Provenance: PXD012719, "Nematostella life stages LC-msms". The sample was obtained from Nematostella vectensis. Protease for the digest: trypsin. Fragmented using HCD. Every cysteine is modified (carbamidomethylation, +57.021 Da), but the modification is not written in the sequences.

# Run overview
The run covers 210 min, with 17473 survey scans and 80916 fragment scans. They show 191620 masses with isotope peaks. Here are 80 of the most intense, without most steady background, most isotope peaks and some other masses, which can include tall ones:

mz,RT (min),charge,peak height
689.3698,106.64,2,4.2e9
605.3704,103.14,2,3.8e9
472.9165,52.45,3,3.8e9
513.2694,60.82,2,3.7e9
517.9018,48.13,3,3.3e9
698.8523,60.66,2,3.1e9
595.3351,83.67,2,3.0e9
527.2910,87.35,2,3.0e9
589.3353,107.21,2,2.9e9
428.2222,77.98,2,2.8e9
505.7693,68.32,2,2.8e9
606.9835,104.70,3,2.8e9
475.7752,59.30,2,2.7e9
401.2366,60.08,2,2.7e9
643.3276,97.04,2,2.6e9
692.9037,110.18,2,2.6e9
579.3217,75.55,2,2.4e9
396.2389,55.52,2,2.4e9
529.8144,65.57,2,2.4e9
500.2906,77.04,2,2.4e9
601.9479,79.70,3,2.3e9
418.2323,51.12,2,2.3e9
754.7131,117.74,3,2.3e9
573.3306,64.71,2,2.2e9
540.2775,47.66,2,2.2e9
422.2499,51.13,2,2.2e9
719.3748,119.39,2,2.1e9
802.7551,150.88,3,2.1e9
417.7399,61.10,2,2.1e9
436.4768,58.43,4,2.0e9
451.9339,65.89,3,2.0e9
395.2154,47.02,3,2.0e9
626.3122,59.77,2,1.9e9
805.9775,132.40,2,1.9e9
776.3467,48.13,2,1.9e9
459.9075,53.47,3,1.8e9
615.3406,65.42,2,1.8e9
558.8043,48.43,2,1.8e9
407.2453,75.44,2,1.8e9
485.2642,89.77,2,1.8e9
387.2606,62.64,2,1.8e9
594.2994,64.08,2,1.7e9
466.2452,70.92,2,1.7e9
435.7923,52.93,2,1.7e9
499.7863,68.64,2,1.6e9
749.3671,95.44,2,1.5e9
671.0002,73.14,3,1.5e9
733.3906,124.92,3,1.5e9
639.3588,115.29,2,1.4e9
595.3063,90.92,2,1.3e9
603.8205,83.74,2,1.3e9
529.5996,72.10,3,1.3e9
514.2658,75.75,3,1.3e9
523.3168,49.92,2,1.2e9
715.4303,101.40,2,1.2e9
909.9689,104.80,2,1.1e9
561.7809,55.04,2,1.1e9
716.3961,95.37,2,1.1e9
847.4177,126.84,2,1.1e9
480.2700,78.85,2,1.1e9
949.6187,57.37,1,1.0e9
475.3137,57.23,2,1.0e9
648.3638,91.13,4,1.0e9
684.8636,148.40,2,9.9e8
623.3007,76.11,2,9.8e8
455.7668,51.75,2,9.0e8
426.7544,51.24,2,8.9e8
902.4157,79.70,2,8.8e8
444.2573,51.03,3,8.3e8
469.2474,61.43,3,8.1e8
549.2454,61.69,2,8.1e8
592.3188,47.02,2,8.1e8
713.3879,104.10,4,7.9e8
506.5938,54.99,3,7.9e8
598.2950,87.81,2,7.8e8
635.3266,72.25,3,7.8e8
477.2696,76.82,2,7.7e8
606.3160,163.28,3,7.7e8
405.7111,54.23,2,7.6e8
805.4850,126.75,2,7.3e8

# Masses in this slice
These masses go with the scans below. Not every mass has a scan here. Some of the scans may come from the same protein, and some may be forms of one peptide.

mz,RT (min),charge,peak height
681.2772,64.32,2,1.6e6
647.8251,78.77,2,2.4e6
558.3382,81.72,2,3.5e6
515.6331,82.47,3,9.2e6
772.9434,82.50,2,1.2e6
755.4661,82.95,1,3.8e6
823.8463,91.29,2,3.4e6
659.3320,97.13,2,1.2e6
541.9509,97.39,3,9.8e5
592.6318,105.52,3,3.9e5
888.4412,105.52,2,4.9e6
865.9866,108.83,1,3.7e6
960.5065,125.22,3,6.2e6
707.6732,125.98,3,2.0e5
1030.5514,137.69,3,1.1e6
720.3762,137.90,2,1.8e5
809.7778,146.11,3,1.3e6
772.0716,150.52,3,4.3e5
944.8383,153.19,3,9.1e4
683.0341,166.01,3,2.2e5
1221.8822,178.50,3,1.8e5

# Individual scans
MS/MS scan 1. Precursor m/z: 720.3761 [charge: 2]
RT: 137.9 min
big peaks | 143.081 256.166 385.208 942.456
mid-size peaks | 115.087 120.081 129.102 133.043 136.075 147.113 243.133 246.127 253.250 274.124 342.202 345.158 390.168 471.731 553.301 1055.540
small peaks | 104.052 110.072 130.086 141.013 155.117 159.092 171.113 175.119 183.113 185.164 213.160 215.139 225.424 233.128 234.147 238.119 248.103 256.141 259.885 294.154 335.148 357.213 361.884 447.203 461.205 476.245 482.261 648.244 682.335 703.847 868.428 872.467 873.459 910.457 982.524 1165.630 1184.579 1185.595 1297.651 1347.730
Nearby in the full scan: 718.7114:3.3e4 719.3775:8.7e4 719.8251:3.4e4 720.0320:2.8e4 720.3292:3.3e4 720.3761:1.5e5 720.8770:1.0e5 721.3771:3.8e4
Proposed sequence: [Carbamyl]-VLELPYEASFTK
Posterior probability: 90%
Protein: VWFA domain-containing protein (NEMVEDRAFT_v1g198216, A7RJX9)
Assigned peaks:
- a1, 115.087
- immonium F, 120.081
- y1-H2O, 129.102
- y1-NH3, 130.086
- immonium Y, 136.075
- b1, 143.081
- y1, 147.113
- internal LE-CO, 215.139
- internal LE, 243.133
- b2, 256.166
- a3, 357.213
- b3, 385.208
- internal PYE, 390.168
- internal PYEA, 461.205
- y8++, 471.731
- y4, 482.261
- y5, 553.301
- y6, 682.335
- y8, 942.456
- y9, 1055.540
- y10, 1184.579

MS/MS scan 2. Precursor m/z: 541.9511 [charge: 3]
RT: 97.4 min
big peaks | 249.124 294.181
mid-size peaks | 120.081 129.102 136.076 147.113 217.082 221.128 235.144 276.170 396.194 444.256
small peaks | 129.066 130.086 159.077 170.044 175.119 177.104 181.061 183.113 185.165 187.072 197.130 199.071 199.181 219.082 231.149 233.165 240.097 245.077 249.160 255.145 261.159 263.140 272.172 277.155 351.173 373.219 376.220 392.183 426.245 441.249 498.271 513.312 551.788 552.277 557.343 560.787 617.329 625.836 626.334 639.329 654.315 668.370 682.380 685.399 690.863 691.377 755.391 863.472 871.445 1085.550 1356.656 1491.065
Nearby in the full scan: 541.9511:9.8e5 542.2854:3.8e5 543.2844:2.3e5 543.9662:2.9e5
Proposed sequence: VYIYDVGEQLATPR
Posterior probability: 99%
Protein: Cytoplasmic dynein 1 intermediate chain 2 (NEMVEDRAFT_v1g158934, A7RI29)
Assigned peaks:
- immonium Y, 136.076
- y1, 175.119
- a2, 235.144
- y2-NH3, 255.145
- b2, 263.140
- y2, 272.172
- y3, 373.219
- b3, 376.220
- internal IYD, 392.183
- y4-H2O, 426.245
- y4, 444.256
- y5, 557.343
- b5, 654.315
- y6-NH3, 668.370
- y6, 685.399
- y10, 1085.550

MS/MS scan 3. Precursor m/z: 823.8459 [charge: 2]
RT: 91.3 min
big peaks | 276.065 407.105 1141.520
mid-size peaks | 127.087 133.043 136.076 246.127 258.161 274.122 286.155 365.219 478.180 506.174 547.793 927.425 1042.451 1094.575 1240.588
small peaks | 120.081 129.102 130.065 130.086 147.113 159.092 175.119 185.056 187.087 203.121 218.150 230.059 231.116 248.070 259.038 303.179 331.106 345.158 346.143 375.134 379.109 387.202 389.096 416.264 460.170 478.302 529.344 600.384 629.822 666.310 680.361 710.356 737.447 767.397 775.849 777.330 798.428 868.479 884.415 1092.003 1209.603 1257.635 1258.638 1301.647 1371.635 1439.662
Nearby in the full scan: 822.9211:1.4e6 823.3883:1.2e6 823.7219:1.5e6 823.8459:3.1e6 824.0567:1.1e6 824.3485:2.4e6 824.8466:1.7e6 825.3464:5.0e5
Proposed sequence: CDMVVDCSSDLFAK
Posterior probability: 99%
Protein: glutathione transferase (NEMVEDRAFT_v1g236609, A7RT47)
Assigned peaks:
- immonium F, 120.081
- y1-H2O, 129.102
- y1-NH3, 130.086
- a1, 133.043
- y1, 147.113
- internal MV-CO, 203.121
- y2, 218.150
- internal MV, 231.116
- a2, 248.070
- b2, 276.065
- internal DMV, 346.143
- y3, 365.219
- internal VDC, 375.134
- a3, 379.109
- b3-H2O, 389.096
- b3, 407.105
- a4, 478.180
- y4, 478.302
- b4, 506.174
- y6, 680.361
- y7, 767.397
- y8, 927.425
- y9, 1042.451
- y10, 1141.520
- y11, 1240.588
- y12, 1371.635

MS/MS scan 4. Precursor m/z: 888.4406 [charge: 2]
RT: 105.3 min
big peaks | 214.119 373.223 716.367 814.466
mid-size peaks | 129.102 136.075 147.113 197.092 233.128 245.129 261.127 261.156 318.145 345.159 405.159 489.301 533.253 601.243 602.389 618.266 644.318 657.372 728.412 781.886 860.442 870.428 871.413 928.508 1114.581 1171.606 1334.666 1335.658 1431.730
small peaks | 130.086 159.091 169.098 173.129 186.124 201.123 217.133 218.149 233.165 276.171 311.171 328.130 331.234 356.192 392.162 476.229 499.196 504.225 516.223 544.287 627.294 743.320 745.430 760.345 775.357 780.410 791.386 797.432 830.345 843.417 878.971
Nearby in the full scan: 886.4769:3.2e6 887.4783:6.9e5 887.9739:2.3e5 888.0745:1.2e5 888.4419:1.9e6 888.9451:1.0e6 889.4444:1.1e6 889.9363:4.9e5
Proposed sequence: VNMPYGWNPDIGTLAK
Posterior probability: 99%
Protein: Uncharacterized protein (NEMVEDRAFT_v1g244012, A7SAP7)
Assigned peaks:
- y1-H2O, 129.102
- y1-NH3, 130.086
- immonium Y, 136.075
- y1, 147.113
- immonium W, 159.091
- a2, 186.124
- b2-NH3, 197.092
- y2-NH3, 201.123
- b2, 214.119
- y2, 218.149
- internal PYG, 318.145
- b3-NH3, 328.130
- y3, 331.234
- b3, 345.159
- internal MPY, 392.162
- y5, 489.301
- internal PYGW, 504.225
- y6, 602.389
- internal PYGWN, 618.266
- y13++, 716.367
- y14++, 781.886
- y8-NH3, 797.432
- y8, 814.466
- y9, 928.508
- y10, 1114.581
- y11, 1171.606
- y12, 1334.666
- y12 isotope, 1335.658
- y13, 1431.730

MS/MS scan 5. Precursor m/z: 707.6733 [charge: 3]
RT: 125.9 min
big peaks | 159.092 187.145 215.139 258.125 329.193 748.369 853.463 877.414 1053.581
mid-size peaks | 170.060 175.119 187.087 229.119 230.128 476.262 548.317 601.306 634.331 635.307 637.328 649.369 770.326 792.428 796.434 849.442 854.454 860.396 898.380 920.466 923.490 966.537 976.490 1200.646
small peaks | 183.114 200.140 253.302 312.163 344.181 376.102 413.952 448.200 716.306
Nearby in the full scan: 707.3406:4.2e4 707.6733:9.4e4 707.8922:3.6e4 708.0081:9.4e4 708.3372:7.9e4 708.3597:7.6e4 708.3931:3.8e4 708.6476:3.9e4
Proposed sequence: AWIETWTEQVENGTFPGR
Posterior probability: 99%
Protein: Cytochrome c oxidase subunit (NEMVEDRAFT_v1g236414, A7RJL7)
Assigned peaks:
- immonium W, 159.092
- y1, 175.119
- internal VE, 229.119
- a2, 230.128
- b2, 258.125
- y3-NH3, 312.163
- y3, 329.193
- internal IET, 344.181
- y4, 476.262
- b5, 601.306
- y6, 634.331
- y7, 748.369
- y8-NH3, 860.396
- y8, 877.414
- y9, 976.490

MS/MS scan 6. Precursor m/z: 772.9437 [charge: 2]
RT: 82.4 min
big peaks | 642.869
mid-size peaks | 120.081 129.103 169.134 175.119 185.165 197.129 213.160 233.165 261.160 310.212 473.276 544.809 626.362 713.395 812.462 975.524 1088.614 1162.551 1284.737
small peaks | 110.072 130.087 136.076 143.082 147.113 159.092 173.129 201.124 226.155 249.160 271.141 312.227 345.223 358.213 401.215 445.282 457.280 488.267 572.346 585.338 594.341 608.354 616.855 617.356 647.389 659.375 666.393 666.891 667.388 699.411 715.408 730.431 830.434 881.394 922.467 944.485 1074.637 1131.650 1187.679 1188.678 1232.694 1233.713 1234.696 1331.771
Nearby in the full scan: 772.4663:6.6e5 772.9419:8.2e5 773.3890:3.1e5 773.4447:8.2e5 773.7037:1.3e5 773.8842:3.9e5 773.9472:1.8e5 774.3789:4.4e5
Proposed sequence: FIPVLYVSPKPER
Posterior probability: 99%
Protein: Uncharacterized protein (NEMVEDRAFT_v1g244012, A7SAP7)
Assigned peaks:
- immonium F, 120.081
- immonium Y, 136.076
- internal PV-CO, 169.134
- y1, 175.119
- internal VL-CO, 185.165
- internal PV, 197.129
- internal VL, 213.160
- internal PK, 226.155
- a2, 233.165
- b2, 261.160
- internal IPV, 310.212
- b3, 358.213
- y3, 401.215
- b4, 457.280
- internal PVLY, 473.276
- y8++, 488.267
- y9++, 544.809
- internal PVLYV, 572.346
- y10-H2O++, 585.338
- y10++, 594.341
- y5-H2O, 608.354
- y5, 626.362
- y11++, 642.869
- internal PVLYVS, 659.375
- y12++, 699.411
- y6, 713.395
- y7, 812.462
- y8, 975.524
- y9, 1088.614
- y10, 1187.679
- y11, 1284.737

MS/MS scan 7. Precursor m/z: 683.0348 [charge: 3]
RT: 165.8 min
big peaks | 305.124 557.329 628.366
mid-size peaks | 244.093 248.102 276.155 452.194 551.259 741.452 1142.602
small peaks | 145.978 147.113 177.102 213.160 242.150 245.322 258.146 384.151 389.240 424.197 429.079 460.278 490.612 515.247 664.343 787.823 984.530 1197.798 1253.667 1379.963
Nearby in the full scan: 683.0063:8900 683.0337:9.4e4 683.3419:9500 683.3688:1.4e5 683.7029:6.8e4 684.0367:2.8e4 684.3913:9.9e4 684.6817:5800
Proposed sequence: unassigned

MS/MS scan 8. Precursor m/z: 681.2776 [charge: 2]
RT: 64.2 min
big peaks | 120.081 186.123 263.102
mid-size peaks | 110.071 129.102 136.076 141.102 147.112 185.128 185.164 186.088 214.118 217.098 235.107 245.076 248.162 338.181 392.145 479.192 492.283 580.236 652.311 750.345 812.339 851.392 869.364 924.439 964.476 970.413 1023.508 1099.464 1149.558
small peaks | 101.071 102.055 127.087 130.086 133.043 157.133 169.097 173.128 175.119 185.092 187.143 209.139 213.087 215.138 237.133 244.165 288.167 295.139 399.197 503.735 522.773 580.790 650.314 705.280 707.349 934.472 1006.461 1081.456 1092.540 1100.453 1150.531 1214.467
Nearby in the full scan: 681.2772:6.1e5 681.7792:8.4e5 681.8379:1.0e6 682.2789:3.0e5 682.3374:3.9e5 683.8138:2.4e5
Proposed sequence: FDETGCCPFTK
Posterior probability: 99%
Protein: Uncharacterized protein (NEMVEDRAFT_v1g243369, A7S7F4)
Assigned peaks:
- immonium E, 102.055
- immonium F, 120.081
- y1-H2O, 129.102
- y1-NH3, 130.086
- immonium C(cam), 133.043
- y1, 147.112
- a2, 235.107
- internal DE, 245.076
- y2, 248.162
- b2, 263.102
- b3, 392.145
- y4, 492.283
- y5, 652.311
- y6, 812.339
- y7, 869.364
- y8, 970.413
- y9-H2O, 1081.456
- y9, 1099.464
- y10, 1214.467

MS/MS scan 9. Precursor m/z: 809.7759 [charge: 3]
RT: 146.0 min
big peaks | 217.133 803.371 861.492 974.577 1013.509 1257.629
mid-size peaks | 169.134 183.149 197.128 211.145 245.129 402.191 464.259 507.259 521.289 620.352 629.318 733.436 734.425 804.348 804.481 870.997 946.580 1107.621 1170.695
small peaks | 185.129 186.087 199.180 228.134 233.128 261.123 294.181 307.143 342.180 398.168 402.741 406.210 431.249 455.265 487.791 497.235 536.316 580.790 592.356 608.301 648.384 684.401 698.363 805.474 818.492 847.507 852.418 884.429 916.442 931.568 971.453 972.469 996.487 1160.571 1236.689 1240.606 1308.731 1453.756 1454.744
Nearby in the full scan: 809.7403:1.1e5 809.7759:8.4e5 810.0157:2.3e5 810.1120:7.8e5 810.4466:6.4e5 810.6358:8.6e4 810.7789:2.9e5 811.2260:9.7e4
Proposed sequence: [Carbamyl]-AIVHGVIAGIPVPFPLPNADVCK
Posterior probability: 60%
Protein: Niemann-Pick type C2 sterol transporter 1 (npc2-1, A0A977T6V9), if the peptide is right
Assigned peaks:
- internal PV-CO, 169.134
- internal IP-CO, 183.149
- internal IA, 185.129
- internal NA, 186.087
- internal PV, 197.128
- internal IP, 211.145
- internal PF-CO, 217.133
- b2, 228.134
- internal PF, 245.129
- y4++, 261.123
- internal PVP, 294.181
- y2, 307.143
- internal PFP, 342.180
- internal PNAD, 398.168
- y7++, 402.191
- b8++, 402.741
- y3, 406.210
- b9++, 431.249
- internal PFPL, 455.265
- b4, 464.259
- b10++, 487.791
- internal PNADV, 497.235
- y9++, 507.259
- b5, 521.289
- b11++, 536.316
- y10++, 580.790
- a6, 592.356
- internal PLPNAD, 608.301
- b6, 620.352
- y11++, 629.318
- b7, 733.436
- y7, 803.371
- b8, 804.481
- b9, 861.492
- y8, 916.442
- a10, 946.580
- b10, 974.577
- y9-NH3, 996.487
- y9, 1013.509
- y10, 1160.571
- b12, 1170.695
- y11-NH3, 1240.606
- y11, 1257.629
- y13, 1453.756

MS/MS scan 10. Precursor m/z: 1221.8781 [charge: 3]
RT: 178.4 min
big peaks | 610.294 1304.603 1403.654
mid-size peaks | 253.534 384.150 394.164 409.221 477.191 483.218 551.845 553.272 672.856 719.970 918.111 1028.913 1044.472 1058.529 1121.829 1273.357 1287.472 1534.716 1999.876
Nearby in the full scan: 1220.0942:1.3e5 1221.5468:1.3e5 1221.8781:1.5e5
Proposed sequence: DAQSVISTFESLCCSVQNTMVDMSFTLGGSSFR picked at isotope +2
Posterior probability: 25%
Other contenders: DAQSVISTFESLCCSVQN[Deamidated]TMVDMSFTLGGSSFR picked at isotope +1 (prob. 20%); DAQSVISTFESLCCSVQ[Deamidated]NTMVDMSFTLGGSSFR picked at isotope +1 (prob. 10%)
Protein: Uncharacterized protein (NEMVEDRAFT_v1g243369, A7S7F4), if the peptide is right
Assigned peaks for the first candidate:
- b4-H2O, 384.150
- y3, 409.221
- b5-H2O, 483.218
- y5, 553.272
- y6, 610.294
- y10, 1058.529
- y12, 1304.603
- y13, 1403.654
- y14, 1534.716

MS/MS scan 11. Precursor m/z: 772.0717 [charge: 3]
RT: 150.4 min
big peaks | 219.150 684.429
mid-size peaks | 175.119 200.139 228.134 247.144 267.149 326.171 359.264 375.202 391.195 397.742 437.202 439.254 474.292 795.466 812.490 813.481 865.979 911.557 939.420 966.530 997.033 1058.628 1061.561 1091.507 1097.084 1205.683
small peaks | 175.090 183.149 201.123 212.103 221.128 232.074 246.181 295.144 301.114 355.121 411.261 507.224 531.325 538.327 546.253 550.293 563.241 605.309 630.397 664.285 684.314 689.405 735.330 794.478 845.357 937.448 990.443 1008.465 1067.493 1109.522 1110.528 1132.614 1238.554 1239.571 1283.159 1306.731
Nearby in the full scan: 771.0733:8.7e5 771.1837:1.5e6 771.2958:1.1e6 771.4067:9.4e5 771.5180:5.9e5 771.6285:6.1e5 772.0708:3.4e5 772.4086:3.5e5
Proposed sequence: FVMGGLSGMGATFFVQPLDLVK
Posterior probability: 99%
Protein: Mitochondrial 2-oxoglutarate/malate carrier protein (NEMVEDRAFT_v1g239058, A7RL59)
Assigned peaks:
- internal VQ-CO, 200.139
- internal LS, 201.123
- a2, 219.150
- internal VQ, 228.134
- y2, 246.181
- b2, 247.144
- internal FF-CO, 267.149
- internal FF, 295.144
- internal PLD, 326.171
- y3, 359.264
- internal FVQ, 375.202
- y7-H2O++, 397.742
- internal PLDL, 439.254
- y4, 474.292
- internal PLDLV, 538.327
- b6, 605.309
- y6, 684.429
- y12++, 689.405
- y7-H2O, 794.478
- y7-NH3, 795.466
- y7, 812.490
- y8, 911.557
- b11-H2O, 990.443
- b11, 1008.465
- y9, 1058.628
- b12-H2O, 1091.507
- b12, 1109.522
- b12 isotope, 1110.528
- y10, 1205.683
- b13-H2O, 1238.554
- y11, 1306.731

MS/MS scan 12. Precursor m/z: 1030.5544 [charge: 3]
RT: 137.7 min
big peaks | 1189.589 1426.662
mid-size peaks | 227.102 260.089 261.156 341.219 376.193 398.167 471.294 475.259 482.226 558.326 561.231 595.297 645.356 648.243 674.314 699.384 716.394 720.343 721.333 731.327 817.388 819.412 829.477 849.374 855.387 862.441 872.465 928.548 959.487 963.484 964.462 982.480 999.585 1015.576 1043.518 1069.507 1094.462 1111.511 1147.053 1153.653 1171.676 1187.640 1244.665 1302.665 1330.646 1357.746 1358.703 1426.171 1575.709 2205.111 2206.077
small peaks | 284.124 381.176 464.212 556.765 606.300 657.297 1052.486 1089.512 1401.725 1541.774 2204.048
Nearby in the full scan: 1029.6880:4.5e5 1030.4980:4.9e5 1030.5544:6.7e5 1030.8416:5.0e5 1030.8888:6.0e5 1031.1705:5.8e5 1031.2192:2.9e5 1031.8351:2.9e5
Proposed sequence: EKGIEIFVVGVPGENYLGGMAVLASSPINK picked at isotope +1
Posterior probability: 90%
Protein: VWFA domain-containing protein (NEMVEDRAFT_v1g198216, A7RJX9)
Assigned peaks:
- y2, 261.156
- internal PGE, 284.124
- internal PGEN, 398.167
- y4, 471.294
- y5, 558.326
- internal PGENY, 561.231
- y6, 645.356
- internal PGENYL, 674.314
- y7, 716.394
- y8, 829.477
- y9, 928.548
- y19++, 959.487
- y10, 999.585
- b9, 1015.576
- b11-H2O, 1153.653
- b11, 1171.676
- y12, 1187.640
- y13, 1244.665
- y14, 1357.746

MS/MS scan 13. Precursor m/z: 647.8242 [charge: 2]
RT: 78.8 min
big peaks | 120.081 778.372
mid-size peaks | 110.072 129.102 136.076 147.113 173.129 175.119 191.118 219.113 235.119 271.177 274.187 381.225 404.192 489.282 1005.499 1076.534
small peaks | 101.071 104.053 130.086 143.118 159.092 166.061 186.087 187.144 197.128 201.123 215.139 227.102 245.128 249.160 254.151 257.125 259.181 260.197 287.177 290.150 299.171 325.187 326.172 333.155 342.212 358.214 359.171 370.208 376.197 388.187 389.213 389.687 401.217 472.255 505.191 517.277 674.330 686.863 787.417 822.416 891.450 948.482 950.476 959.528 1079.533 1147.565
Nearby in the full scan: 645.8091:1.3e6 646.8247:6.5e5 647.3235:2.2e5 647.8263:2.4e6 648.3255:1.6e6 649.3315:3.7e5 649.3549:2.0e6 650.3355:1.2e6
Proposed sequence: FAAGGIPYEDVR
Posterior probability: 99%
Protein: glutathione transferase (NEMVEDRAFT_v1g236609, A7RT47)
Assigned peaks:
- immonium F, 120.081
- immonium Y, 136.076
- y1, 175.119
- internal AGG, 186.087
- a2, 191.118
- b2, 219.113
- internal AAGG, 257.125
- y2, 274.187
- b3, 290.150
- internal AGGI, 299.171
- internal GGIP, 325.187
- a5, 376.197
- y3, 389.213
- y6++, 389.687
- b5, 404.192
- a6, 489.282
- internal PYED, 505.191
- b6, 517.277
- y6, 778.372
- y7, 891.450
- y8, 948.482
- y9, 1005.499
- y10, 1076.534
- y11, 1147.565

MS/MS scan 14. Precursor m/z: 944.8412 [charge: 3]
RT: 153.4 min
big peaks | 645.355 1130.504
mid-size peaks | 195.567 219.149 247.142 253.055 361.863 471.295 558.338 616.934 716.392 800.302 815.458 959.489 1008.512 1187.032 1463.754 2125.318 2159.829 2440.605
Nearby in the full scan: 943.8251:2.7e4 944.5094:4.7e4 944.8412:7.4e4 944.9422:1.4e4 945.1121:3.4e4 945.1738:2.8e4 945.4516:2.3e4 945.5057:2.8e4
Proposed sequence: GIEIFVVGVPGENYLGGMAVLASSPINK picked at isotope +1
Posterior probability: 60%
Protein: VWFA domain-containing protein (NEMVEDRAFT_v1g198216, A7RJX9), if the peptide is right
Assigned peaks:
- y4, 471.295
- y6, 645.355
- y7, 716.392
- b8, 815.458
- y19++, 959.489

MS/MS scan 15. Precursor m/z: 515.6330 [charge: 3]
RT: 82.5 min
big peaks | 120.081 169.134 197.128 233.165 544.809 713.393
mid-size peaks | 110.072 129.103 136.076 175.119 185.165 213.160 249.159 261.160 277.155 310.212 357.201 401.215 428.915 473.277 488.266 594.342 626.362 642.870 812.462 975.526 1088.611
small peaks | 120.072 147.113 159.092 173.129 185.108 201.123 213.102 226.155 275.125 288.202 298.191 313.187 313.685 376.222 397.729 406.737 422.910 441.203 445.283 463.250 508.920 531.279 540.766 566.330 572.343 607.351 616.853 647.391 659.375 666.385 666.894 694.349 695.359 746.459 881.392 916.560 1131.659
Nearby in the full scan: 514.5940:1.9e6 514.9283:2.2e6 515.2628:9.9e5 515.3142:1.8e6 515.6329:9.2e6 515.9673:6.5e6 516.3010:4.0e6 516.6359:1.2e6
Same neutral mass as scan 6, in a different charge state and at about the same time. Recurring here: that scan's y6, y7, y8, y8++, y9, y9++, y10++ and y11++.
Proposed sequence: FIPVLYVSPKPER
Posterior probability: 99%
Protein: Uncharacterized protein (NEMVEDRAFT_v1g244012, A7SAP7)
Assigned peaks:
- immonium F, 120.081
- immonium Y, 136.076
- internal PV-CO, 169.134
- y1, 175.119
- internal VL-CO, 185.165
- internal PV, 197.128
- internal VL, 213.160
- internal PK, 226.155
- a2, 233.165
- internal LY-CO, 249.159
- b2, 261.160
- internal LY, 277.155
- internal IPV, 310.212
- internal SPK, 313.187
- y5++, 313.685
- y6++, 357.201
- internal VLY, 376.222
- y7-H2O++, 397.729
- y3, 401.215
- y7++, 406.737
- y11+++, 428.915
- internal PVLY, 473.277
- y8++, 488.266
- y9++, 544.809
- internal PVLYV, 572.343
- y10++, 594.342
- y5, 626.362
- y11++, 642.870
- internal PVLYVS, 659.375
- y6, 713.393
- y7, 812.462
- y8, 975.526
- y9, 1088.611

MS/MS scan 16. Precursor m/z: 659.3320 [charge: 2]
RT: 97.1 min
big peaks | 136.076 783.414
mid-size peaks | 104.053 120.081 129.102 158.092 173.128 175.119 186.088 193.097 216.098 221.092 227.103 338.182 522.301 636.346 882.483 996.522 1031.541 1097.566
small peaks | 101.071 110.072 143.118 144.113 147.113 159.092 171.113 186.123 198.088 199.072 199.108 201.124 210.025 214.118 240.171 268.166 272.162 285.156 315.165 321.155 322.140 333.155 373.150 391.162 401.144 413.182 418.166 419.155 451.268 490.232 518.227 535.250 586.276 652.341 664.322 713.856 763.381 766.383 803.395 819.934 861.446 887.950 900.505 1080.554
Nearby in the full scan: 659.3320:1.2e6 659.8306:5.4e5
Proposed sequence: GYTNVFNALYR
Posterior probability: 99%
Protein: Mitochondrial 2-oxoglutarate/malate carrier protein (NEMVEDRAFT_v1g239058, A7RL59)
Assigned peaks:
- immonium F, 120.081
- immonium Y, 136.076
- y1-NH3, 158.092
- y1, 175.119
- internal NA, 186.088
- internal NV-CO, 186.123
- a2, 193.097
- internal TN-H2O, 198.088
- internal NV, 214.118
- internal TN, 216.098
- b2, 221.092
- internal TNV, 315.165
- y2-NH3, 321.155
- b3, 322.140
- internal FNA, 333.155
- y2, 338.182
- b4-H2O, 418.166
- b4-NH3, 419.155
- y3, 451.268
- b5-NH3, 518.227
- y4, 522.301
- b5, 535.250
- y5, 636.346
- y6-NH3, 766.383
- y6, 783.414
- y7, 882.483
- y8, 996.522
- y9-NH3, 1080.554
- y9, 1097.566

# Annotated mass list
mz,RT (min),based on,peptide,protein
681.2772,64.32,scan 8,FDETGCCPFTK,Uncharacterized protein (A7S7F4)
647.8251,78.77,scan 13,FAAGGIPYEDVR,glutathione transferase (A7RT47)
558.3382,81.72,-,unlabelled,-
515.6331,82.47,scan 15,FIPVLYVSPKPER,Uncharacterized protein (A7SAP7)
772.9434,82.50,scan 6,FIPVLYVSPKPER,Uncharacterized protein (A7SAP7)
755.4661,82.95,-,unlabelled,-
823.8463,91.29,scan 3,CDMVVDCSSDLFAK,glutathione transferase (A7RT47)
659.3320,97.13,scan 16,GYTNVFNALYR,Mitochondrial 2-oxoglutarate/malate carrier protein (A7RL59)
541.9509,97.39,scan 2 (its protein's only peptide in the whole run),VYIYDVGEQLATPR,Cytoplasmic dynein 1 intermediate chain 2 (A7RI29) (rests on one peptide)
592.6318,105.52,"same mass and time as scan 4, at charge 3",VNMPYGWNPDIGTLAK,Uncharacterized protein (A7SAP7)
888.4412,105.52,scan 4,VNMPYGWNPDIGTLAK,Uncharacterized protein (A7SAP7)
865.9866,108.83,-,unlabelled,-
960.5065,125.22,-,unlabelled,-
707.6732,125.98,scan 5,AWIETWTEQVENGTFPGR,Cytochrome c oxidase subunit (A7RJL7)
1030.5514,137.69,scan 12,EKGIEIFVVGVPGENYLGGMAVLASSPINK picked at isotope +1,VWFA domain-containing protein (A7RJX9)
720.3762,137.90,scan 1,[Carbamyl]-VLELPYEASFTK,VWFA domain-containing protein (A7RJX9)
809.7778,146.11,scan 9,[Carbamyl]-AIVHGVIAGIPVPFPLPNADVCK (uncertain),"npc2-1, if the peptide is right"
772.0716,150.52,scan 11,FVMGGLSGMGATFFVQPLDLVK,Mitochondrial 2-oxoglutarate/malate carrier protein (A7RL59)
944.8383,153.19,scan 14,GIEIFVVGVPGENYLGGMAVLASSPINK picked at isotope +1 (uncertain),"VWFA domain-containing protein (A7RJX9), if the peptide is right"
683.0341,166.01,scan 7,unlabelled,-
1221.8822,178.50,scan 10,DAQSVISTFESLCCSVQNTMVDMSFTLGGSSFR picked at isotope +2 (only a guess),"Uncharacterized protein (A7S7F4), if the peptide is right"

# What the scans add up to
- Scans 1 and 12: 2 peptides of VWFA domain-containing protein (NEMVEDRAFT_v1g198216, A7RJX9). These scans cover residues 99-110 and 185-214 of its 245 residues. Scan 14 may belong here too.
- Scans 3 and 13: 2 peptides of glutathione transferase (NEMVEDRAFT_v1g236609, A7RT47). These scans cover residues 22-33 and 90-103 of its 208 residues.
- Scans 4, 6 and 15: 2 peptides of Uncharacterized protein (NEMVEDRAFT_v1g244012, A7SAP7). These scans cover residues 31-43 and 71-86 of its 299 residues.
- Scans 11 and 16: 2 peptides of Mitochondrial 2-oxoglutarate/malate carrier protein (NEMVEDRAFT_v1g239058, A7RL59). These scans cover residues 14-35 and 149-159 of its 307 residues.